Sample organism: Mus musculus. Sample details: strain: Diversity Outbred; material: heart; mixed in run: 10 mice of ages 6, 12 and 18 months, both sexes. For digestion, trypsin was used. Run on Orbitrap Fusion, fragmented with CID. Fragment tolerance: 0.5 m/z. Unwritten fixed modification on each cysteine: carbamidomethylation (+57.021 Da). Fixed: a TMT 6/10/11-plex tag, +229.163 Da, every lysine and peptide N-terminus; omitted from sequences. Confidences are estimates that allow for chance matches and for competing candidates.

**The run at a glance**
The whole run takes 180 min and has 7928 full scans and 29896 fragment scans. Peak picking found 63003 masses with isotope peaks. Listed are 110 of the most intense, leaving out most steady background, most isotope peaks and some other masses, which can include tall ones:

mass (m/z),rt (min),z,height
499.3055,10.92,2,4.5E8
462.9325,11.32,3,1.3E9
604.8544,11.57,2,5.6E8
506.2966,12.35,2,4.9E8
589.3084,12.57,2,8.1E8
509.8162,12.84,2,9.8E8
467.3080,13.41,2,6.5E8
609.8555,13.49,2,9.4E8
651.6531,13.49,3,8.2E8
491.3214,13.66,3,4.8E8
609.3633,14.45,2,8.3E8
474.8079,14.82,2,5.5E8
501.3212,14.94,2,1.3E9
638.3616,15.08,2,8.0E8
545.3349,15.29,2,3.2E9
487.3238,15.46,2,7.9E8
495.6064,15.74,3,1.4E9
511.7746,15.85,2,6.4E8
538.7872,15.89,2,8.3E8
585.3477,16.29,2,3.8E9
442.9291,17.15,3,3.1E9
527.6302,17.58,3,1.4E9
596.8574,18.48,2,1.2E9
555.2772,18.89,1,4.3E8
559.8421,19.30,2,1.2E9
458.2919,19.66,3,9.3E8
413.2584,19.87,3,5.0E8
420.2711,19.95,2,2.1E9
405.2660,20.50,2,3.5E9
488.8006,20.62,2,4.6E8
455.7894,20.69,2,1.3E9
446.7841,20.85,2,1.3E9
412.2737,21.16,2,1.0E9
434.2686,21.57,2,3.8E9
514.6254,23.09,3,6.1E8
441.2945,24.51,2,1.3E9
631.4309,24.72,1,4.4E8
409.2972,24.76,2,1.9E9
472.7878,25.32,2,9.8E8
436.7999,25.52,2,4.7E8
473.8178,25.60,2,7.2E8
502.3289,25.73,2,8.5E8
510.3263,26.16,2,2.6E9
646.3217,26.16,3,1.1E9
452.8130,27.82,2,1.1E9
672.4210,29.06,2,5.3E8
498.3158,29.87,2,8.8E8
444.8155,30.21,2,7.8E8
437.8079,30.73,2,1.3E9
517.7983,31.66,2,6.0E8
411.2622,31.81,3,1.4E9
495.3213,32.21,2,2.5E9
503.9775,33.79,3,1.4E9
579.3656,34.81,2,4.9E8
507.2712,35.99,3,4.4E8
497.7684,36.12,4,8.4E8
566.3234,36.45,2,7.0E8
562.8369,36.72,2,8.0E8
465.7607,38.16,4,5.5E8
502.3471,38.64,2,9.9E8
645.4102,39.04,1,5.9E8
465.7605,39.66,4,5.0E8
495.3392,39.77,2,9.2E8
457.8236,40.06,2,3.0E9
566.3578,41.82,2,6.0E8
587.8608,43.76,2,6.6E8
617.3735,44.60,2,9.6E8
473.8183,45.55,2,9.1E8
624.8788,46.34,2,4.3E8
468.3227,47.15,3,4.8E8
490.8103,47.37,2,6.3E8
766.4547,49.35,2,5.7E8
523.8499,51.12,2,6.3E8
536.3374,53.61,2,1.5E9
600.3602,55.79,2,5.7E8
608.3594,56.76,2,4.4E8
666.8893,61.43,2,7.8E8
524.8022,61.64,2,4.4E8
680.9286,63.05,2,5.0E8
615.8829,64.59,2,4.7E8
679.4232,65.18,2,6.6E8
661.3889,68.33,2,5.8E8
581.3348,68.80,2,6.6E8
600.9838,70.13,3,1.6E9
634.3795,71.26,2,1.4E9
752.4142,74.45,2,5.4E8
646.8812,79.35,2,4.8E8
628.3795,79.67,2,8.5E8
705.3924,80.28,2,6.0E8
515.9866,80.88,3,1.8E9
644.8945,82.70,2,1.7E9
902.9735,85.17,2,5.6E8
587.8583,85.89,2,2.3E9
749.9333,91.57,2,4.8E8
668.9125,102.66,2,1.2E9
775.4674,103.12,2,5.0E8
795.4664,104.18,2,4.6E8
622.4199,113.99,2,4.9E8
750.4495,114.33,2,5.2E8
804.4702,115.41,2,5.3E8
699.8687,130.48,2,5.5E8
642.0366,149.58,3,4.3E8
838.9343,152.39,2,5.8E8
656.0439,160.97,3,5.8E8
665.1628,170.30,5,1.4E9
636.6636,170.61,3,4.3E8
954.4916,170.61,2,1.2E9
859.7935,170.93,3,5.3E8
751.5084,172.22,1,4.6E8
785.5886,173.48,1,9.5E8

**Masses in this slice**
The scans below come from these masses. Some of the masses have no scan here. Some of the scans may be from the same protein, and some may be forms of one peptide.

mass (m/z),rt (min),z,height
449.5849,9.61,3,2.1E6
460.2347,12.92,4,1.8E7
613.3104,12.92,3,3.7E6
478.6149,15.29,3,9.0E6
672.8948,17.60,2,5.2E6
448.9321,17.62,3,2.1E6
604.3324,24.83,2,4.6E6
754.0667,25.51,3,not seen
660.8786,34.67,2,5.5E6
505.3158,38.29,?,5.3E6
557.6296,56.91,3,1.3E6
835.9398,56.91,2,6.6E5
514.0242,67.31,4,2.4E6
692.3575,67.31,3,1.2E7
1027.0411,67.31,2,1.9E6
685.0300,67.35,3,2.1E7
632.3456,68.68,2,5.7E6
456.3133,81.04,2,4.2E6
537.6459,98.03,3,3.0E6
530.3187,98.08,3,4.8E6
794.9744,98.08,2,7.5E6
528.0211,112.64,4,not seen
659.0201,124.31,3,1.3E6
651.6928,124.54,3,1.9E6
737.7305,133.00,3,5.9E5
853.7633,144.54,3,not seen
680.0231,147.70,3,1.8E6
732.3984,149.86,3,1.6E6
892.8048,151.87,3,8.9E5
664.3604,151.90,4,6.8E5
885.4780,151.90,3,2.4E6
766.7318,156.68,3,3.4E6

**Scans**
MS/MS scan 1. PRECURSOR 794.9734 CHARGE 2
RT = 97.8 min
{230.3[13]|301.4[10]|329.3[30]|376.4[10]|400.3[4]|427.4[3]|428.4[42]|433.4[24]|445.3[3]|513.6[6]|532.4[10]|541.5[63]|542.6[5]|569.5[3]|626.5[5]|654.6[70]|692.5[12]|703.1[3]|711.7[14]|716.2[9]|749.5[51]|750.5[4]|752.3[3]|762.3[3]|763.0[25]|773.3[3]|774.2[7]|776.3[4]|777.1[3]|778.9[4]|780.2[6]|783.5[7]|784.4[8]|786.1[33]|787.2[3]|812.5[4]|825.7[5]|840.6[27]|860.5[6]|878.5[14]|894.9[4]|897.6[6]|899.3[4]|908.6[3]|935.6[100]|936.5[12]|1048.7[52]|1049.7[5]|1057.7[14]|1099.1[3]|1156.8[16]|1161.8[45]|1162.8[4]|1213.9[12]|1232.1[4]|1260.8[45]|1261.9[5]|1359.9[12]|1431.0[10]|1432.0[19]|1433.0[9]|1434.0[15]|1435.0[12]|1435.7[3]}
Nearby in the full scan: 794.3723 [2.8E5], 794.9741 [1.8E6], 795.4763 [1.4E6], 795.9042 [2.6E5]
Sequence: VVLLGEGCVGK
How sure: 99%
Fragment matches: [(301.4, "a1"), (329.3, "b1"), (376.4, "y1"), (400.3, "a2"), (428.4, "b2"), (433.4, "y2"), (513.6, "a3"), (532.4, "y3"), (541.5, "b3"), (542.6, "b3 isotope"), (626.5, "a4"), (654.6, "b4"), (692.5, "y4"), (711.7, "b5"), (749.5, "y5"), (750.5, "y5 isotope"), (786.1, "p-H2O++"), (840.6, "b6"), (860.5, "y6-H2O"), (878.5, "y6"), (897.6, "b7"), (935.6, "y7"), (936.5, "y7 isotope"), (1048.7, "y8"), (1049.7, "y8 isotope"), (1057.7, "b8"), (1156.8, "b9"), (1161.8, "y9"), (1162.8, "y9 isotope"), (1213.9, "b10"), (1260.8, "y10"), (1261.9, "y10 isotope")]

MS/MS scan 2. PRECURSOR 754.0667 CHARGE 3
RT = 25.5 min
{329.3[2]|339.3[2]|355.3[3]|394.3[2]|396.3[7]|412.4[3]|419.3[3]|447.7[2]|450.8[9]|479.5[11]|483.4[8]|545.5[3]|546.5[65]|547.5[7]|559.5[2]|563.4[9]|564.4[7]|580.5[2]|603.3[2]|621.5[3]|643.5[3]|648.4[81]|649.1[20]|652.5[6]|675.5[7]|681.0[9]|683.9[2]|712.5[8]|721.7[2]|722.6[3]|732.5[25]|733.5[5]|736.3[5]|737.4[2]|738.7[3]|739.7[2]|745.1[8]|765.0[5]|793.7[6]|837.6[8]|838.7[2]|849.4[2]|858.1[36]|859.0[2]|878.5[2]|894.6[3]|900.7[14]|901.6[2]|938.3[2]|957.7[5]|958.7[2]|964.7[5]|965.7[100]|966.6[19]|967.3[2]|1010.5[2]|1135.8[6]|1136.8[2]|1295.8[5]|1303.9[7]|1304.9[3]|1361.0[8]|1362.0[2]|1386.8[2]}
Sequence: VGPP[Oxidation]GP[Oxidation]AGAP[Oxidation]GPAGPAGEP[Oxidation]GK
How sure: 35%
Not ruled out: VGP[Oxidation]P[Oxidation]GPAGAP[Oxidation]GPAGPAGEP[Oxidation]GK [30%]
The doubt is over which residue is modified.
Fragment matches under the best match: [(450.8, "y7++"), (479.5, "y8++"), (483.4, "b3"), (546.5, "y3"), (547.5, "y3 isotope"), (559.5, "b11-H2O++"), (563.4, "y10++"), (643.5, "b13-H2O++"), (648.4, "y12++"), (652.5, "b13++"), (675.5, "y4"), (681.0, "b14++"), (712.5, "y14++"), (732.5, "y5"), (733.5, "y5 isotope"), (765.0, "b16++"), (793.7, "b17++"), (837.6, "b7"), (838.7, "b7 isotope"), (858.1, "b18++"), (894.6, "b8"), (900.7, "y7"), (901.6, "y7 isotope"), (938.3, "y19++"), (957.7, "y8"), (958.7, "y8 isotope"), (965.7, "b9"), (1135.8, "b11"), (1136.8, "b11 isotope"), (1295.8, "y12"), (1303.9, "b13"), (1304.9, "b13 isotope"), (1361.0, "b14"), (1362.0, "b14 isotope")]

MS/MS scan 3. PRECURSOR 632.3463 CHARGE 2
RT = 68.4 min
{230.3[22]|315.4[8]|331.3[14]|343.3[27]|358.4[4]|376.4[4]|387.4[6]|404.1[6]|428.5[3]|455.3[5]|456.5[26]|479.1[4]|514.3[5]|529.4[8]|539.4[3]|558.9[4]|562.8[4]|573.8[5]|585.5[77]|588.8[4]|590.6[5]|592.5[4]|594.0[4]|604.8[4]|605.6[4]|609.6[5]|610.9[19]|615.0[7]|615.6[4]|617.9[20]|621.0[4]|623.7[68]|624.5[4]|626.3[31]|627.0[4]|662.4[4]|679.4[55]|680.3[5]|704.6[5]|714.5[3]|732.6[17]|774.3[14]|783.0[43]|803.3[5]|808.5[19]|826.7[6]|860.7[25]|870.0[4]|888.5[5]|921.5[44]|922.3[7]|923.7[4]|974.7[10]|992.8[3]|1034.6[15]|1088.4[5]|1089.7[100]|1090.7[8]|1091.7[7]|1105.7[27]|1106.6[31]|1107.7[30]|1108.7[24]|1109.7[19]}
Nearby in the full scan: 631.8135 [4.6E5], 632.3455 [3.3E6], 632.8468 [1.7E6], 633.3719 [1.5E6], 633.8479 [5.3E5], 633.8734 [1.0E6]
Sequence: LLEFQNDR
How sure: 99%
Fragment matches: [(315.4, "a1"), (331.3, "y5-H2O++"), (343.3, "b1"), (428.5, "a2"), (456.5, "b2"), (514.3, "y4-H2O"), (585.5, "b3"), (623.7, "p-H2O++"), (662.4, "y5-NH3"), (679.4, "y5"), (680.3, "y5 isotope"), (704.6, "a4"), (714.5, "b4-H2O"), (732.6, "b4"), (808.5, "y6"), (860.7, "b5"), (921.5, "y7"), (974.7, "b6"), (1089.7, "b7"), (1090.7, "b7 isotope")]

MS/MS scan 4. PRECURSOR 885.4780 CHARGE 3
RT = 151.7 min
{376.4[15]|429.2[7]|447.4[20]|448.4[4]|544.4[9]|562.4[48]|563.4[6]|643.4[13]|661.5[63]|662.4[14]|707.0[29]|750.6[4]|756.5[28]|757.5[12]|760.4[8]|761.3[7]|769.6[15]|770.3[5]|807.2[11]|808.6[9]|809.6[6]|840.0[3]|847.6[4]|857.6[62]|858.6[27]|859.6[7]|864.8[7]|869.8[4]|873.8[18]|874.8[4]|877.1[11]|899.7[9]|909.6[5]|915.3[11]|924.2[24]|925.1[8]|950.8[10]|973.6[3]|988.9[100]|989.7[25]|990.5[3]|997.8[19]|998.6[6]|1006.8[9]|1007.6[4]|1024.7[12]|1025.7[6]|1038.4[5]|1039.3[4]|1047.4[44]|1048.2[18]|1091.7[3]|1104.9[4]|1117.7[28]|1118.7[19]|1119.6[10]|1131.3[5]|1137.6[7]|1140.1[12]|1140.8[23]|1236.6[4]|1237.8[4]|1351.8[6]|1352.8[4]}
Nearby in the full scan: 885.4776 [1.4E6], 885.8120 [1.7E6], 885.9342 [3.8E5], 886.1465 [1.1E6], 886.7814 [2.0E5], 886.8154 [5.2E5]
Sequence: VSQVLTPYPSESLDTFVDAK
How sure: 99%
Fragment matches: [(376.4, "y1"), (447.4, "y2"), (448.4, "y2 isotope"), (544.4, "b3"), (562.4, "y3"), (563.4, "y3 isotope"), (643.4, "b4"), (661.5, "y4"), (662.4, "y4 isotope"), (707.0, "b11-H2O++"), (750.6, "b12-H2O++"), (756.5, "b5"), (757.5, "b5 isotope"), (769.6, "y12++"), (807.2, "b13-H2O++"), (808.6, "y5"), (857.6, "b6"), (858.6, "b6 isotope"), (873.8, "b14++"), (899.7, "y14++"), (909.6, "y6"), (915.3, "b15-H2O++"), (924.2, "b15++"), (988.9, "b16-H2O++"), (997.8, "b16++ or y16-H2O++"), (1006.8, "y16++"), (1024.7, "y7"), (1025.7, "y7 isotope"), (1047.4, "b17++"), (1117.7, "b8"), (1118.7, "b8 isotope"), (1131.3, "b19-H2O++"), (1137.6, "y8"), (1140.1, "b19++")]

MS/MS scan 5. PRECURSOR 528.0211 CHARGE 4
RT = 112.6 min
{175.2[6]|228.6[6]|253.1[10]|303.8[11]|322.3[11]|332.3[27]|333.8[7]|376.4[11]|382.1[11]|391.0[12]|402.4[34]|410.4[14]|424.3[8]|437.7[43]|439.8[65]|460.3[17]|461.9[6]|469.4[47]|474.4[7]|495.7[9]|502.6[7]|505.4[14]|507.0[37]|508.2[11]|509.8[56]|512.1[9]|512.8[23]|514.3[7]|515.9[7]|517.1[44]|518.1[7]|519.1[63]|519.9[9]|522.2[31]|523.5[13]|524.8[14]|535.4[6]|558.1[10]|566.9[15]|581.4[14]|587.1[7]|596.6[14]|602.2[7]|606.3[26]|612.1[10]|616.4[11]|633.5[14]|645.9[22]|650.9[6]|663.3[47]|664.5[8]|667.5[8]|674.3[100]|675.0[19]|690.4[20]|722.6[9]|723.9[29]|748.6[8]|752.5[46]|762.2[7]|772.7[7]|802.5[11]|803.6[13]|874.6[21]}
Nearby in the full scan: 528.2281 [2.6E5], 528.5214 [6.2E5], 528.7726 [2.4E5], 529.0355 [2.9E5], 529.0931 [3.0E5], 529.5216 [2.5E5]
Sequence: FDRDDVALEGVGHFFR
How sure: 99%
Fragment matches: [(175.2, "y1"), (303.8, "y4++"), (322.3, "y2"), (332.3, "y5++"), (410.4, "y7++"), (439.8, "b5++"), (469.4, "y3"), (474.4, "b2-H2O"), (524.8, "b7++"), (566.9, "y10++"), (581.4, "b8++"), (606.3, "y4"), (616.4, "y11++"), (645.9, "b9++ or b15+++"), (663.3, "y5"), (664.5, "y5 isotope"), (674.3, "b10++ or y12++"), (723.9, "b11++"), (752.5, "b12++"), (802.5, "y7-NH3")]

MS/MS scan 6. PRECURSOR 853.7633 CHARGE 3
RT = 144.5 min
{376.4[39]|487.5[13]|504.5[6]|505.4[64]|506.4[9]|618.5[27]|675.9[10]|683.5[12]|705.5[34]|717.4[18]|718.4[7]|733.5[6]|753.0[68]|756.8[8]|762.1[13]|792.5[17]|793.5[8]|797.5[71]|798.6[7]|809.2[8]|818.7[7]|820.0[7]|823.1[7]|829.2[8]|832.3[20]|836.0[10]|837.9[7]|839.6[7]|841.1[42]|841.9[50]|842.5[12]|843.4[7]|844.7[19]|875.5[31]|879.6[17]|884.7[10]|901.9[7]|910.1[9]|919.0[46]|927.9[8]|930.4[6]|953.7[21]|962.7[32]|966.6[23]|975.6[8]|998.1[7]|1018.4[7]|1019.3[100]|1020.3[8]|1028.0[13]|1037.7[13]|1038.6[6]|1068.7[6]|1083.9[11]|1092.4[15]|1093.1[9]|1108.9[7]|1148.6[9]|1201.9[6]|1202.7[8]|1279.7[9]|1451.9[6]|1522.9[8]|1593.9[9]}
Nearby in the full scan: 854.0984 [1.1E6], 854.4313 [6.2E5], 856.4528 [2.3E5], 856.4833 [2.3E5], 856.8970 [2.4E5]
Sequence: TLLALGCHVGIADEHAEEK with a calcium ion in place of two protons (+37.947 Da) (unlocalised)
How sure: 90%
Fragment matches: [(376.4, "y1"), (487.5, "y2-H2O"), (505.4, "y2"), (506.4, "y2 isotope"), (705.5, "y4"), (792.5, "y12-H2O++"), (842.5, "y5"), (843.4, "y5 isotope"), (910.1, "y14++"), (919.0, "b15-H2O++"), (927.9, "b15++"), (966.6, "y15++"), (1019.3, "b17-H2O++"), (1028.0, "b17++"), (1092.4, "b18++")]

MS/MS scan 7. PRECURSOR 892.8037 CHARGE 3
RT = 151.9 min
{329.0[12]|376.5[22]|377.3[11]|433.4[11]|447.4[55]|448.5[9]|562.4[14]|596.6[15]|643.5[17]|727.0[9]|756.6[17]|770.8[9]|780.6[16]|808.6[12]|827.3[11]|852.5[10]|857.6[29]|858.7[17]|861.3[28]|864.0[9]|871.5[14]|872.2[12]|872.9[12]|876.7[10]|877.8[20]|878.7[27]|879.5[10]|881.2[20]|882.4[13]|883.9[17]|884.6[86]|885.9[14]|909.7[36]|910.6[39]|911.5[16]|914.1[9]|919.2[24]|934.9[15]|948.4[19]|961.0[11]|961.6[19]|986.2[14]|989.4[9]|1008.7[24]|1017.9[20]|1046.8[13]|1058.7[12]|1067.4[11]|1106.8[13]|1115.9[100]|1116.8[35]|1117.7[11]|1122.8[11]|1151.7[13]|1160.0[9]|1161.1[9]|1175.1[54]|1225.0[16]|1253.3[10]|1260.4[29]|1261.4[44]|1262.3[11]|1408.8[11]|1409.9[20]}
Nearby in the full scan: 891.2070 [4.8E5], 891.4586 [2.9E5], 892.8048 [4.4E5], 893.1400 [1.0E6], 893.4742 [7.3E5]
Relative to scan 4, the neutral mass is about 21.98 Da heavier. The peaks in common include scan 4's b4, b5, b6, y1, y2, y3, y5 and y6. Moved by the same mass, divided by the ion's charge: scan 4's b14++ to 884.6, y12++ to 780.6, y14++ to 910.6, y16++ to 1017.9.
Sequence: VSQVLTPYPSESLDTFVDAK and a sodium ion in place of a proton (+21.982 Da), position not fixed by the fragments
How sure: 90%
Fragment matches: [(376.5, "y1"), (447.4, "y2"), (448.5, "y2 isotope"), (562.4, "y3"), (643.5, "b4"), (727.0, "b11++"), (756.6, "b5"), (770.8, "b12++"), (780.6, "y12++"), (808.6, "y5"), (827.3, "b13++"), (857.6, "b6"), (858.7, "b6 isotope"), (884.6, "b14++"), (909.7, "y6"), (910.6, "y14++"), (961.0, "y15++"), (1008.7, "b16++ or y16-H2O++"), (1017.9, "y16++"), (1067.4, "y17++"), (1106.8, "b18-H2O++"), (1115.9, "b18++"), (1175.1, "y19++")]

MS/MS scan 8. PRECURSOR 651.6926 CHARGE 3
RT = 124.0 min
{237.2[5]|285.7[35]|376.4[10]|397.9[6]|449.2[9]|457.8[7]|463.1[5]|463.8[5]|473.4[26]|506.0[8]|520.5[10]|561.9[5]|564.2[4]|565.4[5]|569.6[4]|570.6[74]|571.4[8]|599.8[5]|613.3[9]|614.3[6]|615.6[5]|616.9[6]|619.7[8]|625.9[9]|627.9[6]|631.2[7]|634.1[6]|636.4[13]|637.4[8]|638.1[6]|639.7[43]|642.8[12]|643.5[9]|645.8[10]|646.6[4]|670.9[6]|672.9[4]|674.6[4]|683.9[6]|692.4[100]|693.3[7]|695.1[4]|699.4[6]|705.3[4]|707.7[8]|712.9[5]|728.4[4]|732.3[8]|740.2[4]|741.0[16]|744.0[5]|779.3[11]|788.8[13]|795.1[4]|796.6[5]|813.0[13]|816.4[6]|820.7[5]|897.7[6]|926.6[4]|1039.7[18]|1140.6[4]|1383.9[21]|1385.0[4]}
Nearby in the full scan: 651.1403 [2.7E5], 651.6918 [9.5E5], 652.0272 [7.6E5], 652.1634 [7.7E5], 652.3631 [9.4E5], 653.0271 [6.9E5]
Sequence: FIFSSDITNEPPK
How sure: 99%
Fragment matches: [(237.2, "y2++"), (285.7, "y3++"), (376.4, "y1"), (449.2, "y6-H2O++ or y6-NH3++"), (457.8, "y6++"), (463.8, "b6++"), (473.4, "y2"), (520.5, "b7++"), (561.9, "b8-H2O++"), (570.6, "y3"), (571.4, "y3 isotope"), (615.6, "y9++"), (627.9, "b9++"), (645.8, "p-H2O+++"), (692.4, "b10++"), (699.4, "y4"), (732.3, "y11++ or b11-H2O++"), (741.0, "b11++"), (788.8, "y12++"), (796.6, "y5-NH3"), (926.6, "b6"), (1039.7, "b7"), (1140.6, "b8"), (1383.9, "b10"), (1385.0, "b10 isotope")]

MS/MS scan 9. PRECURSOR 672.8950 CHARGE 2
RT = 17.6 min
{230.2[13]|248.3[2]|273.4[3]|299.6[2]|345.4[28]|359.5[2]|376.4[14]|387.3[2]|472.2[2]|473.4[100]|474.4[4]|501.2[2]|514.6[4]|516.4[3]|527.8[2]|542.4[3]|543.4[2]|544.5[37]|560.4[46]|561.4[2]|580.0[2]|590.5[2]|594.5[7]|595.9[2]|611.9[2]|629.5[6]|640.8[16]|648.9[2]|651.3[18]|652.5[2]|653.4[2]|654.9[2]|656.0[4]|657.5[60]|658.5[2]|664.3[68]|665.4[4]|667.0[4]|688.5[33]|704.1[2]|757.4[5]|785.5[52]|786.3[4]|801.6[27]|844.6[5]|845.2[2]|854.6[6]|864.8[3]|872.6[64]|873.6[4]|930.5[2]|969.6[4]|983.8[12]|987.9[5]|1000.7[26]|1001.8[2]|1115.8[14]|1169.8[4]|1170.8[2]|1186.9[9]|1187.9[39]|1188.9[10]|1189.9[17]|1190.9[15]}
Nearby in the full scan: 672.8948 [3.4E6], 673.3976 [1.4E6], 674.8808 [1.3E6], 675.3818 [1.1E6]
Sequence: DQAIQSPK
How sure: 99%
Fragment matches: [(345.4, "b1"), (359.5, "y1-NH3"), (376.4, "y1"), (473.4, "y2 or b2"), (516.4, "a3"), (542.4, "y3-H2O"), (544.5, "b3"), (560.4, "y3"), (561.4, "y3 isotope"), (629.5, "a4"), (657.5, "b4"), (658.5, "b4 isotope"), (664.3, "p-H2O++"), (688.5, "y4"), (785.5, "b5"), (786.3, "b5 isotope"), (801.6, "y5"), (844.6, "a6"), (872.6, "y6"), (873.6, "y6 isotope"), (969.6, "b7"), (1000.7, "y7"), (1001.8, "y7 isotope")]

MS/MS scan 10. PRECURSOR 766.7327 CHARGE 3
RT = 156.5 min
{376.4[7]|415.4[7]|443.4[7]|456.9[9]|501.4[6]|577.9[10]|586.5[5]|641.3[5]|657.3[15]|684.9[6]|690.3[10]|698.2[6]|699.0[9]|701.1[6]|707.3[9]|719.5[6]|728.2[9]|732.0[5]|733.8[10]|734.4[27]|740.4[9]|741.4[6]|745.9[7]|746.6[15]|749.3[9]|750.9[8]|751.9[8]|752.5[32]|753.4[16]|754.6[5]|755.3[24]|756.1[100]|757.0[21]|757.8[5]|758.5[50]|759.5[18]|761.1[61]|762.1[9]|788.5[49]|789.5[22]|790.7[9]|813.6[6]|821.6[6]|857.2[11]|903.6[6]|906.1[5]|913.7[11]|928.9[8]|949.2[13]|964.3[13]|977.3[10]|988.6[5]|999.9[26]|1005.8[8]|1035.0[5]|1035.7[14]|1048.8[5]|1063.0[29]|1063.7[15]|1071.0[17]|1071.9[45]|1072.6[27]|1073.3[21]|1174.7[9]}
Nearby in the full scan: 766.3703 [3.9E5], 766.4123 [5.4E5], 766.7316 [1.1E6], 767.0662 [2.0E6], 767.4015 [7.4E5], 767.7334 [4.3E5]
Sequence: AAASLDTAALSATDMALALNR with a sodium ion in place of a proton (+21.982 Da); the site is not settled
How sure: 40%
Fragment matches: [(415.4, "a3"), (443.4, "b3"), (586.5, "y5"), (657.3, "y6"), (684.9, "y13++"), (740.4, "b6-H2O"), (756.1, "b14++"), (758.5, "b6"), (759.5, "b6 isotope"), (761.1, "p-H2O+++"), (788.5, "y7"), (789.5, "y7 isotope"), (821.6, "b15++"), (857.2, "b16++"), (913.7, "b17++"), (928.9, "y18++"), (949.2, "b18++"), (964.3, "y19++"), (999.9, "y20++"), (1005.8, "b19++"), (1063.0, "b20++")]

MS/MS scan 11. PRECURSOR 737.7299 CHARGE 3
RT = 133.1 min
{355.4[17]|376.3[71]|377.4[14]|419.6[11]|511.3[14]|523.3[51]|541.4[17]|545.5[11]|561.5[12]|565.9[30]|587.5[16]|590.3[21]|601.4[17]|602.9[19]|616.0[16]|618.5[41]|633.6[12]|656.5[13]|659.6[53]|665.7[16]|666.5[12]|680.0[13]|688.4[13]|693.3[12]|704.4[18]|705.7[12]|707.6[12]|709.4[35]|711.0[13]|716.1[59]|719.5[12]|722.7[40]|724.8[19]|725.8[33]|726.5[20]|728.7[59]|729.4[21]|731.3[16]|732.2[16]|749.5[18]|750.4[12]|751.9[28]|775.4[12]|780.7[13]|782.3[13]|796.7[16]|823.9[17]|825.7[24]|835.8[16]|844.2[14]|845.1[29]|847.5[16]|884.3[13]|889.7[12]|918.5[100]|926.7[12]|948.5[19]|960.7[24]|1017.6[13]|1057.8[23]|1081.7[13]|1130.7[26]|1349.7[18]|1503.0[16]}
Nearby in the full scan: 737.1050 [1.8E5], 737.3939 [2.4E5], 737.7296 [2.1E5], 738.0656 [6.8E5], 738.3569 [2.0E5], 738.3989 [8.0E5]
Sequence: IIYNNLGIDEGAWM[Oxidation]K
How sure: 99%
Fragment matches: [(355.4, "y3++"), (376.3, "y1"), (377.4, "y1 isotope"), (523.3, "y2"), (541.4, "y7++"), (565.9, "b8++"), (601.4, "b3-H2O"), (707.6, "b11-H2O++"), (709.4, "y3"), (716.1, "b11++"), (751.9, "b12++"), (845.1, "b13++"), (847.5, "b5"), (918.5, "b14++"), (948.5, "y6-H2O"), (960.7, "b6"), (1017.6, "b7"), (1130.7, "b8"), (1503.0, "b12")]

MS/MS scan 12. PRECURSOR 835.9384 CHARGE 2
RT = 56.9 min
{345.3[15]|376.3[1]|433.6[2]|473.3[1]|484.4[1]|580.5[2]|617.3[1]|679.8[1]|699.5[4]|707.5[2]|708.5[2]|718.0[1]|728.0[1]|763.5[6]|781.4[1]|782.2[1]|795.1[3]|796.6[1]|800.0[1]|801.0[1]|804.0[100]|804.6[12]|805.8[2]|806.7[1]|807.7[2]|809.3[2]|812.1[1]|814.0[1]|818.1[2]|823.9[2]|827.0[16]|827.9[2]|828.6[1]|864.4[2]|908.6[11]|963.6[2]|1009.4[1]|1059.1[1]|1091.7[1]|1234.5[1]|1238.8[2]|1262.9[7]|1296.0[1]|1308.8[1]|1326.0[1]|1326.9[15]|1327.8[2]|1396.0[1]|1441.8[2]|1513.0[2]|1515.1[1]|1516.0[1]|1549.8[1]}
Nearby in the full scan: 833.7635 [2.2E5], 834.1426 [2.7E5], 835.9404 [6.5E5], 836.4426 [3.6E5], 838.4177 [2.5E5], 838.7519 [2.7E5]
Sequence: N[Deamidated]GVM[Oxidation]DTVQFGK
How sure: 98%
Fragment matches: [(345.3, "b1"), (580.5, "y3"), (763.5, "b5"), (827.0, "p-H2O++"), (908.6, "y6"), (1091.7, "b8"), (1326.9, "y10"), (1327.8, "y10 isotope")]

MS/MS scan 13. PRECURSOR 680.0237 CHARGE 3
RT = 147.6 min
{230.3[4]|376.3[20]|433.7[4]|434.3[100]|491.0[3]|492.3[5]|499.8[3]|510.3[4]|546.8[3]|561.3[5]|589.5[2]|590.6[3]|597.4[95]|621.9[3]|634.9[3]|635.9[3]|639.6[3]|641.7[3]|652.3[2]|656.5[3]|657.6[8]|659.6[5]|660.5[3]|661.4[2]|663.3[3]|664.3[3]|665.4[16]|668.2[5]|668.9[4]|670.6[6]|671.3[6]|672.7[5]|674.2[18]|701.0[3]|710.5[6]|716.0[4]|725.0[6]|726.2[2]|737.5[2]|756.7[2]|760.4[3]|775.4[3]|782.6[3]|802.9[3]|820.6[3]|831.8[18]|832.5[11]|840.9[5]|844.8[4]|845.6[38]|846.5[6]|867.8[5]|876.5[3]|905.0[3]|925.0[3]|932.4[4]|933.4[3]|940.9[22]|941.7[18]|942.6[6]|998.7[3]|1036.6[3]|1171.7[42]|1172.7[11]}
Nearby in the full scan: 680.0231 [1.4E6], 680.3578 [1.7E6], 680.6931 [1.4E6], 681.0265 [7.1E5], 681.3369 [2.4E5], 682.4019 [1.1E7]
Sequence: GFGFVTFADPASVDK with a sodium ion in place of a proton (+21.982 Da) (unlocalised)
How sure: 90%
Fragment matches: [(376.3, "y1"), (434.3, "b2"), (597.4, "b9++"), (674.2, "p-H2O+++"), (701.0, "y11++"), (737.5, "b5"), (831.8, "b14++"), (845.6, "y6"), (846.5, "y6 isotope"), (876.5, "y14++")]

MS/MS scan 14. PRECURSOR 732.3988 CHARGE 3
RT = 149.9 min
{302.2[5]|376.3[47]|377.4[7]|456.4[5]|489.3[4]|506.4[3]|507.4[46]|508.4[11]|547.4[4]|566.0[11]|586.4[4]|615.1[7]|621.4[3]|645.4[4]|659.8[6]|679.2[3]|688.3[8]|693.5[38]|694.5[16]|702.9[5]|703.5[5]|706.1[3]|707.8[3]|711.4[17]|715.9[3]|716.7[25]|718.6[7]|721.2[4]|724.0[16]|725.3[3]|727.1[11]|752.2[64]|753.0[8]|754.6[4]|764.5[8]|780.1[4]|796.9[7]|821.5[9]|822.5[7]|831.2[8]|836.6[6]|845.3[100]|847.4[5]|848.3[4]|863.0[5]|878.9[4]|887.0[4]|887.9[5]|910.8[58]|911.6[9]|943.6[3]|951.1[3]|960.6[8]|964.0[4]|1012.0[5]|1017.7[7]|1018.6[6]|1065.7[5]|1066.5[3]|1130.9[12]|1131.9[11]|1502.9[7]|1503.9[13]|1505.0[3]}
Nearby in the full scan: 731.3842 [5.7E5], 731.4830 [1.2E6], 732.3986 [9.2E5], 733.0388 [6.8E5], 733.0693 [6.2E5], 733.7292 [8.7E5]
Against scan 11, this peptide measures about 15.99 Da lighter. Recurring here: that scan's b6, b7, b8, b8++, b12, b12++, b13++ and y1. Shifted by that mass, divided by the ion's charge: scan 11's b14++ to 910.8, y2 to 507.4, y3 to 693.5.
Sequence: IIYNNLGIDEGAWMK
How sure: 99%
Fragment matches: [(376.3, "y1"), (377.4, "y1 isotope"), (456.4, "b2"), (507.4, "y2"), (508.4, "y2 isotope"), (566.0, "b8++"), (693.5, "y3"), (694.5, "y3 isotope"), (716.7, "b11++"), (752.2, "b12++"), (764.5, "y4"), (821.5, "y5"), (845.3, "b13++"), (910.8, "b14++"), (943.6, "b6-NH3"), (960.6, "b6"), (1017.7, "b7"), (1018.6, "b7 isotope"), (1065.7, "y7"), (1066.5, "y7 isotope"), (1130.9, "b8"), (1131.9, "b8 isotope"), (1502.9, "b12")]

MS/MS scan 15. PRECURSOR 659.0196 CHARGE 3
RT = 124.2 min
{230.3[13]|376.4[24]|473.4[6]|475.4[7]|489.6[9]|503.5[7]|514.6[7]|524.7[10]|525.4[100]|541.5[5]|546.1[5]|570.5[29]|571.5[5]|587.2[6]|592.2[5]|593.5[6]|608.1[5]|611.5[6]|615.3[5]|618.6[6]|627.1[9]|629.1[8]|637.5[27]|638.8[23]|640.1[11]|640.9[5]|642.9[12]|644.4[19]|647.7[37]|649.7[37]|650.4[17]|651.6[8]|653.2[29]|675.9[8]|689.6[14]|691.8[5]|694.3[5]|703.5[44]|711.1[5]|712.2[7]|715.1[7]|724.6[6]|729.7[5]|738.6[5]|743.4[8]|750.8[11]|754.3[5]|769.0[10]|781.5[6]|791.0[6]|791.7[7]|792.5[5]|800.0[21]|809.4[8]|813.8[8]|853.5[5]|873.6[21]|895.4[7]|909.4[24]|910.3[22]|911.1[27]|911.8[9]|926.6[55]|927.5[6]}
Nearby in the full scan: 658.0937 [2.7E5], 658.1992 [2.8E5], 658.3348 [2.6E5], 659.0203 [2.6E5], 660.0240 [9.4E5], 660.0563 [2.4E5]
Relative to scan 8, the neutral mass is about 21.98 Da heavier. Recurring here: scan 8's y1, y2 and y3. Moved by the same mass, divided by the ion's charge: scan 8's b9++ to 638.8, b10++ to 703.5, y12++ to 800.0.
Sequence: FIFSSDITNEPPK plus a sodium ion in place of a proton (+21.982 Da), site not determined
How sure: 90%
Fragment matches: [(376.4, "y1"), (473.4, "y2"), (514.6, "y7++"), (570.5, "y3"), (571.5, "y3 isotope"), (637.5, "b3"), (638.8, "b9++"), (653.2, "p-H2O+++"), (703.5, "b10++"), (724.6, "b4"), (800.0, "y12++")]

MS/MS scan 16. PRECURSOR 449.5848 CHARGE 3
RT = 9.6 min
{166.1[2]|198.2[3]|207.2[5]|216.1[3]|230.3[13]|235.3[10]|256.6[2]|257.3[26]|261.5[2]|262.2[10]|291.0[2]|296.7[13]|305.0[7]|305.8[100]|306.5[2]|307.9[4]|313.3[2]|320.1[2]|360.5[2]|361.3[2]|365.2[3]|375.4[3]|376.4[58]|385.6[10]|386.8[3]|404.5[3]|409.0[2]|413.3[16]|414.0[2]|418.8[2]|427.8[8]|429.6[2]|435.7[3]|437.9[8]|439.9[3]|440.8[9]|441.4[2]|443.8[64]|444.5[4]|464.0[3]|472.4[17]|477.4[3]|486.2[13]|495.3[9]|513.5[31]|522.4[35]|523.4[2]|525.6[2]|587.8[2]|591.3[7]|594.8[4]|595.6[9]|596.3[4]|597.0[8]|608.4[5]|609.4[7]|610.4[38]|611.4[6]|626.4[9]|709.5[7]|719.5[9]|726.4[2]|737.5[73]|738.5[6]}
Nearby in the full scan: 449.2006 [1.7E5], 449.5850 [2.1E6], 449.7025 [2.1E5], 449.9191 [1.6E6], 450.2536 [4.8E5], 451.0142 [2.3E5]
Sequence: YESQPHK
How sure: 99%
Fragment matches: [(257.3, "y2++"), (376.4, "y1"), (413.3, "y5++"), (443.8, "p-H2O+++"), (486.2, "b6++"), (513.5, "y2"), (522.4, "b2"), (523.4, "b2 isotope"), (609.4, "b3"), (610.4, "y3"), (611.4, "y3 isotope"), (719.5, "b4-H2O"), (737.5, "b4")]

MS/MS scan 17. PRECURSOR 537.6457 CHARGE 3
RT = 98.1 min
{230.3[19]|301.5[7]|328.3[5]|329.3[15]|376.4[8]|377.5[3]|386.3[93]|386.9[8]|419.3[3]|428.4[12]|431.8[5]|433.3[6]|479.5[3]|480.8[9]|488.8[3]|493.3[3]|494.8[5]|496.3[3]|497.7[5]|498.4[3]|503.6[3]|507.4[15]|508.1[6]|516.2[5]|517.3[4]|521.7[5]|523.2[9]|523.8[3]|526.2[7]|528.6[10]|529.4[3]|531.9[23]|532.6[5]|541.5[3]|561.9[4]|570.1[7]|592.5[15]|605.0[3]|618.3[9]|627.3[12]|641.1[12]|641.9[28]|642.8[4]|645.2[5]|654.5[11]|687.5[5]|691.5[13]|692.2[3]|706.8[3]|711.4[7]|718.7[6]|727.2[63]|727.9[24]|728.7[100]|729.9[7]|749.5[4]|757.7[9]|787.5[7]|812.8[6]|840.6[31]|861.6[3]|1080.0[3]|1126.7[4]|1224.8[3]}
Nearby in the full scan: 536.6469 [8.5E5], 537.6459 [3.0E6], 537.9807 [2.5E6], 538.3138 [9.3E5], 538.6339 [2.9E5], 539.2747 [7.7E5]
Compared with scan 1, this peptide measures about 21.98 Da heavier. Shared peaks include that scan's b1, b2, b3, b4, y1, y2 and y5.
Sequence: VVLLGEGCVGK and a sodium ion in place of a proton (+21.982 Da), position not fixed by the fragments
How sure: 90%
Fragment matches: [(329.3, "b1"), (376.4, "y1"), (428.4, "b2"), (431.8, "b6++"), (433.3, "y2"), (541.5, "b3"), (592.5, "y9++"), (618.3, "b10++"), (641.9, "y10++"), (654.5, "b4"), (749.5, "y5")]

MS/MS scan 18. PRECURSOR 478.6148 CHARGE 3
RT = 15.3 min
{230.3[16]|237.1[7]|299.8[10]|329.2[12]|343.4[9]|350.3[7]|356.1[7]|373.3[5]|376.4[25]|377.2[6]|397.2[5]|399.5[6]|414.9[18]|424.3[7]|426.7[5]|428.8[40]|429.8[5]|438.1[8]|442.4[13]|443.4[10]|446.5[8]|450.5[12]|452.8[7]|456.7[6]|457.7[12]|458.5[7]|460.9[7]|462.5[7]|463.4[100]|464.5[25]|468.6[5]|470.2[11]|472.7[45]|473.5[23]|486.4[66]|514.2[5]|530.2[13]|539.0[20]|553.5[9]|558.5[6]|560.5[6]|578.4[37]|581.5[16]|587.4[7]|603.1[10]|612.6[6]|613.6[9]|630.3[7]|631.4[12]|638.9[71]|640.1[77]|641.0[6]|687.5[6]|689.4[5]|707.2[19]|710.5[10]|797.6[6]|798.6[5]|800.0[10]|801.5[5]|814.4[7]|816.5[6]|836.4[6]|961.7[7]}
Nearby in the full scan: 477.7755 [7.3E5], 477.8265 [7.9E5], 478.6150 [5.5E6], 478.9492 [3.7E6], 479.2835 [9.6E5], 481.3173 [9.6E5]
Sequence: VLREEDSK
How sure: 99%
Fragment matches: [(299.8, "b3++"), (329.2, "b1"), (376.4, "y1"), (377.2, "y1 isotope"), (428.8, "b5++"), (442.4, "b2"), (463.4, "y2"), (464.5, "y2 isotope"), (472.7, "p-H2O+++"), (486.4, "b6++"), (530.2, "b7++"), (553.5, "y7++"), (560.5, "y3-H2O"), (578.4, "y3"), (581.5, "b3-NH3"), (710.5, "b4-NH3"), (836.4, "y5")]

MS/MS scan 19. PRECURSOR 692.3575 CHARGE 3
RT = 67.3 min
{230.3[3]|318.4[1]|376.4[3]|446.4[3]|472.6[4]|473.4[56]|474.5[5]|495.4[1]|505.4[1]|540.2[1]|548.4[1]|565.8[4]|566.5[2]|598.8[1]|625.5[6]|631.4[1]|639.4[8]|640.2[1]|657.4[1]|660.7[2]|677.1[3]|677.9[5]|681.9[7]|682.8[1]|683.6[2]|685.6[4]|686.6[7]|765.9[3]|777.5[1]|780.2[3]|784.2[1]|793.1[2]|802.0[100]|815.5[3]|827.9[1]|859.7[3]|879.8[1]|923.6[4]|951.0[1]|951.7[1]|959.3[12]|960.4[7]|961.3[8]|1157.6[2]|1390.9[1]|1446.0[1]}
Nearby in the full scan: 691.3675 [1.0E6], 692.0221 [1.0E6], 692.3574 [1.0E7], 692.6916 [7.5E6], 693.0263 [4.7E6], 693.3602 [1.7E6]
Sequence: none found

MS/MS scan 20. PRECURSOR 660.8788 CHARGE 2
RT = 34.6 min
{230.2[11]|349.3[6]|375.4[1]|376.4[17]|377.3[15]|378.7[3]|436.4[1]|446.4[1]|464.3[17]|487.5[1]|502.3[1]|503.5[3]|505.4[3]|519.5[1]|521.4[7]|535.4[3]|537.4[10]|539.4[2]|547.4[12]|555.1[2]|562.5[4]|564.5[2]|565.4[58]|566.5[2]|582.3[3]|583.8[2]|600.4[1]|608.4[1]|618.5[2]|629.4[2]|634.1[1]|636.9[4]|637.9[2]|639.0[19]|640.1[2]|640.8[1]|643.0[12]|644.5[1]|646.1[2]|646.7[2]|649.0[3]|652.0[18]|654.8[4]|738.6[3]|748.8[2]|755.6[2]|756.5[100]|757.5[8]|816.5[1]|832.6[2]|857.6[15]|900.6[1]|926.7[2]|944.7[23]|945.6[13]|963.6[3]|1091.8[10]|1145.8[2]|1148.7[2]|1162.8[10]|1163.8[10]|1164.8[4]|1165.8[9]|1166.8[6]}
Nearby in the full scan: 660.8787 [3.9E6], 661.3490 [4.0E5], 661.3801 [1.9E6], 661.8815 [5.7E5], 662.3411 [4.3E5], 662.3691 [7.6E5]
Sequence: FSTPPGEK
How sure: 99%
Fragment matches: [(349.3, "a1"), (376.4, "y1"), (377.3, "b1"), (378.7, "y5++"), (464.3, "b2"), (505.4, "y2"), (537.4, "a3"), (547.4, "b3-H2O"), (562.5, "y3"), (565.4, "b3"), (566.5, "b3 isotope"), (652.0, "p-H2O++"), (738.6, "y5-H2O"), (756.5, "y5"), (757.5, "y5 isotope"), (816.5, "b6"), (857.6, "y6"), (944.7, "y7"), (945.6, "b7")]

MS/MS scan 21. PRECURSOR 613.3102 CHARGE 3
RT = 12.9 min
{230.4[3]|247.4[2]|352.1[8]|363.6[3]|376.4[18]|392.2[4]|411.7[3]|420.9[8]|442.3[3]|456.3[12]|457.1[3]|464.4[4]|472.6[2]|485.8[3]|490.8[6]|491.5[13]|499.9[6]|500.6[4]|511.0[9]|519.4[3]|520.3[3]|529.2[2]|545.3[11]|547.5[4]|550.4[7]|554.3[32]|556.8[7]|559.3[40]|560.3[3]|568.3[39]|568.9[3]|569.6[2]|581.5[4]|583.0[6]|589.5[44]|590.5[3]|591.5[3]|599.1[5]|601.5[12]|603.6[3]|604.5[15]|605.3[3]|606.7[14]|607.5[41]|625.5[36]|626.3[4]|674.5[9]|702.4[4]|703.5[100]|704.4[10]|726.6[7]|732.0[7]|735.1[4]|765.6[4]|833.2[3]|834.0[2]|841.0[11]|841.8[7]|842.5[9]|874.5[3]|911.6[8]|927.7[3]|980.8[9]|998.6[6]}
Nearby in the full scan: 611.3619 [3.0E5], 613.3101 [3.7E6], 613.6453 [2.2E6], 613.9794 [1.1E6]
Sequence: LMDHGQSHPDDK
How sure: 99%
Fragment matches: [(376.4, "y1"), (464.4, "y6++"), (491.5, "y2"), (499.9, "b7++"), (568.3, "b8++"), (589.5, "b3"), (590.5, "b3 isotope"), (607.5, "p-H2O+++"), (625.5, "y9++"), (674.5, "b10++"), (703.5, "y4"), (704.4, "y4 isotope"), (726.6, "b4"), (732.0, "b11++"), (765.6, "b5-H2O"), (911.6, "b6"), (927.7, "y6"), (998.6, "b7")]

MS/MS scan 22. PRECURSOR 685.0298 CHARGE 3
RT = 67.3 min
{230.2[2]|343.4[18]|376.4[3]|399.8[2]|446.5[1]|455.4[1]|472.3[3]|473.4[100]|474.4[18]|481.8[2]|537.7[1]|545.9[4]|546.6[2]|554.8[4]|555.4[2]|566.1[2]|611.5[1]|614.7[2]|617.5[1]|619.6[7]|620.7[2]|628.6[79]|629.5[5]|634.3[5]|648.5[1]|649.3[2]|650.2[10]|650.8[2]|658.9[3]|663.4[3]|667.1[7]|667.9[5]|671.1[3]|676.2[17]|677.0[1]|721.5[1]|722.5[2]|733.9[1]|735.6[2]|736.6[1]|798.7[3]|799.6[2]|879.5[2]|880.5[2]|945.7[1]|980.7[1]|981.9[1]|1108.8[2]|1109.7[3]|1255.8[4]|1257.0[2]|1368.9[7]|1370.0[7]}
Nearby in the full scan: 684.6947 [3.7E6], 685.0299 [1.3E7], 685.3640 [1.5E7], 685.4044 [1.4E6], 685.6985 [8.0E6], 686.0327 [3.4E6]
Sequence: SESTSGTTQFIPDPK
How sure: 99%
Fragment matches: [(343.4, "y4++"), (376.4, "y1"), (473.4, "y2"), (474.4, "y2 isotope"), (545.9, "b9-H2O++"), (554.8, "b9++"), (619.6, "b10-H2O++"), (628.6, "b10++"), (667.1, "y10++"), (676.2, "b11-H2O++"), (798.7, "y5"), (799.6, "y5 isotope"), (879.5, "b7"), (1108.8, "b9"), (1255.8, "b10"), (1257.0, "b10 isotope"), (1368.9, "b11"), (1370.0, "b11 isotope")]

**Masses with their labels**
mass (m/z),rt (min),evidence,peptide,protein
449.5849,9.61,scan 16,YESQPHK,Ttn
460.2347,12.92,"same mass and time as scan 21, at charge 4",LMDHGQSHPDDK,Apool
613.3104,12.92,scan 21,LMDHGQSHPDDK,Apool
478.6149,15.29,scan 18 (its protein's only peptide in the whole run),VLREEDSK,Ampd3 (rests on one peptide)
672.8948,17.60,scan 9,DQAIQSPK,Ttn
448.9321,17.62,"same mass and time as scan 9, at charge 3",DQAIQSPK,Ttn
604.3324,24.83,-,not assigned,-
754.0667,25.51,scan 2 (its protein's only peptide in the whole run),VGPP[Oxidation]GP[Oxidation]AGAP[Oxidation]GPAGPAGEP[Oxidation]GK (only a guess),"Col5a2, if the peptide is right (rests on one peptide)"
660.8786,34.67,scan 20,FSTPPGEK,Ttn (or a close relative)
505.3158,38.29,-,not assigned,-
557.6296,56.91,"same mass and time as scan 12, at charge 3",N[Deamidated]GVM[Oxidation]DTVQFGK,Apool
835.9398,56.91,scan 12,N[Deamidated]GVM[Oxidation]DTVQFGK,Apool
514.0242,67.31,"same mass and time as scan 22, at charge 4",SESTSGTTQFIPDPK,Apool
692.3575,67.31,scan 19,not assigned,-
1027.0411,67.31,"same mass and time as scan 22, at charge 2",SESTSGTTQFIPDPK,Apool
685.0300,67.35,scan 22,SESTSGTTQFIPDPK,Apool
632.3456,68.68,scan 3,LLEFQNDR,Ftl1
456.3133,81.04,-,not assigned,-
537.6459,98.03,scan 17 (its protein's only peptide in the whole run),"VVLLGEGCVGK, carrying a sodium ion in place of a proton (+21.982 Da) at an undetermined site",Rab21 (rests on one peptide)
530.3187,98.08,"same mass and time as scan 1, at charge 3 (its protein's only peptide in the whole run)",VVLLGEGCVGK,Rab21 (rests on one peptide)
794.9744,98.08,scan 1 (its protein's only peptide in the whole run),VVLLGEGCVGK,Rab21 (rests on one peptide)
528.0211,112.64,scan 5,FDRDDVALEGVGHFFR,Ftl1
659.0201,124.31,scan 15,FIFSSDITNEPPK with a sodium ion in place of a proton (+21.982 Da); the site is not settled,Ttn
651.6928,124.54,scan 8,FIFSSDITNEPPK,Ttn
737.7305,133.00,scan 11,IIYNNLGIDEGAWM[Oxidation]K,Ryr2
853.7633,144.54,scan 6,"TLLALGCHVGIADEHAEEK, carrying a calcium ion in place of two protons (+37.947 Da) at an undetermined site",Ryr2
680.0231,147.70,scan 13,GFGFVTFADPASVDK with a sodium ion in place of a proton (+21.982 Da) (unlocalised),Msi2
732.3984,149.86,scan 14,IIYNNLGIDEGAWMK,Ryr2
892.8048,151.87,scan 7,"VSQVLTPYPSESLDTFVDAK plus a sodium ion in place of a proton (+21.982 Da), site not determined",Ttn
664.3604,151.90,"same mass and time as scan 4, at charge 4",VSQVLTPYPSESLDTFVDAK,Ttn
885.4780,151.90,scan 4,VSQVLTPYPSESLDTFVDAK,Ttn
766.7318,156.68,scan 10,"AAASLDTAALSATDMALALNR plus a sodium ion in place of a proton (+21.982 Da), site not determined (only a guess)","Ryr2, if the peptide is right"

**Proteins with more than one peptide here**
- Scans 3 and 5: 2 peptides of Ferritin light chain 1 (Ftl1, P29391). These scans cover residues 38-53 and 66-73 of its 183 residues.
- Scans 4, 7, 8, 9, 15, 16 and 20: 5 peptides of Isoform 3 of Titin (Ttn, A2ASS6-3). These scans cover residues 3831-3850, 3998-4004, 4093-4100, 4103-4115 and 5010-5017 of its 5508 residues. 1 of the peptides could also come from a close relative.
- Scans 6, 11 and 14: 2 peptides of Ryanodine receptor 2 (Ryr2, E9Q401). These scans cover residues 942-960 and 3282-3296 of its 4966 residues. Scan 10 may belong here too.
- Scans 12, 21 and 22: 3 peptides of MICOS complex subunit Mic27 (Apool, Q78IK4). These scans cover residues 88-98 and 232-258 of its 265 residues.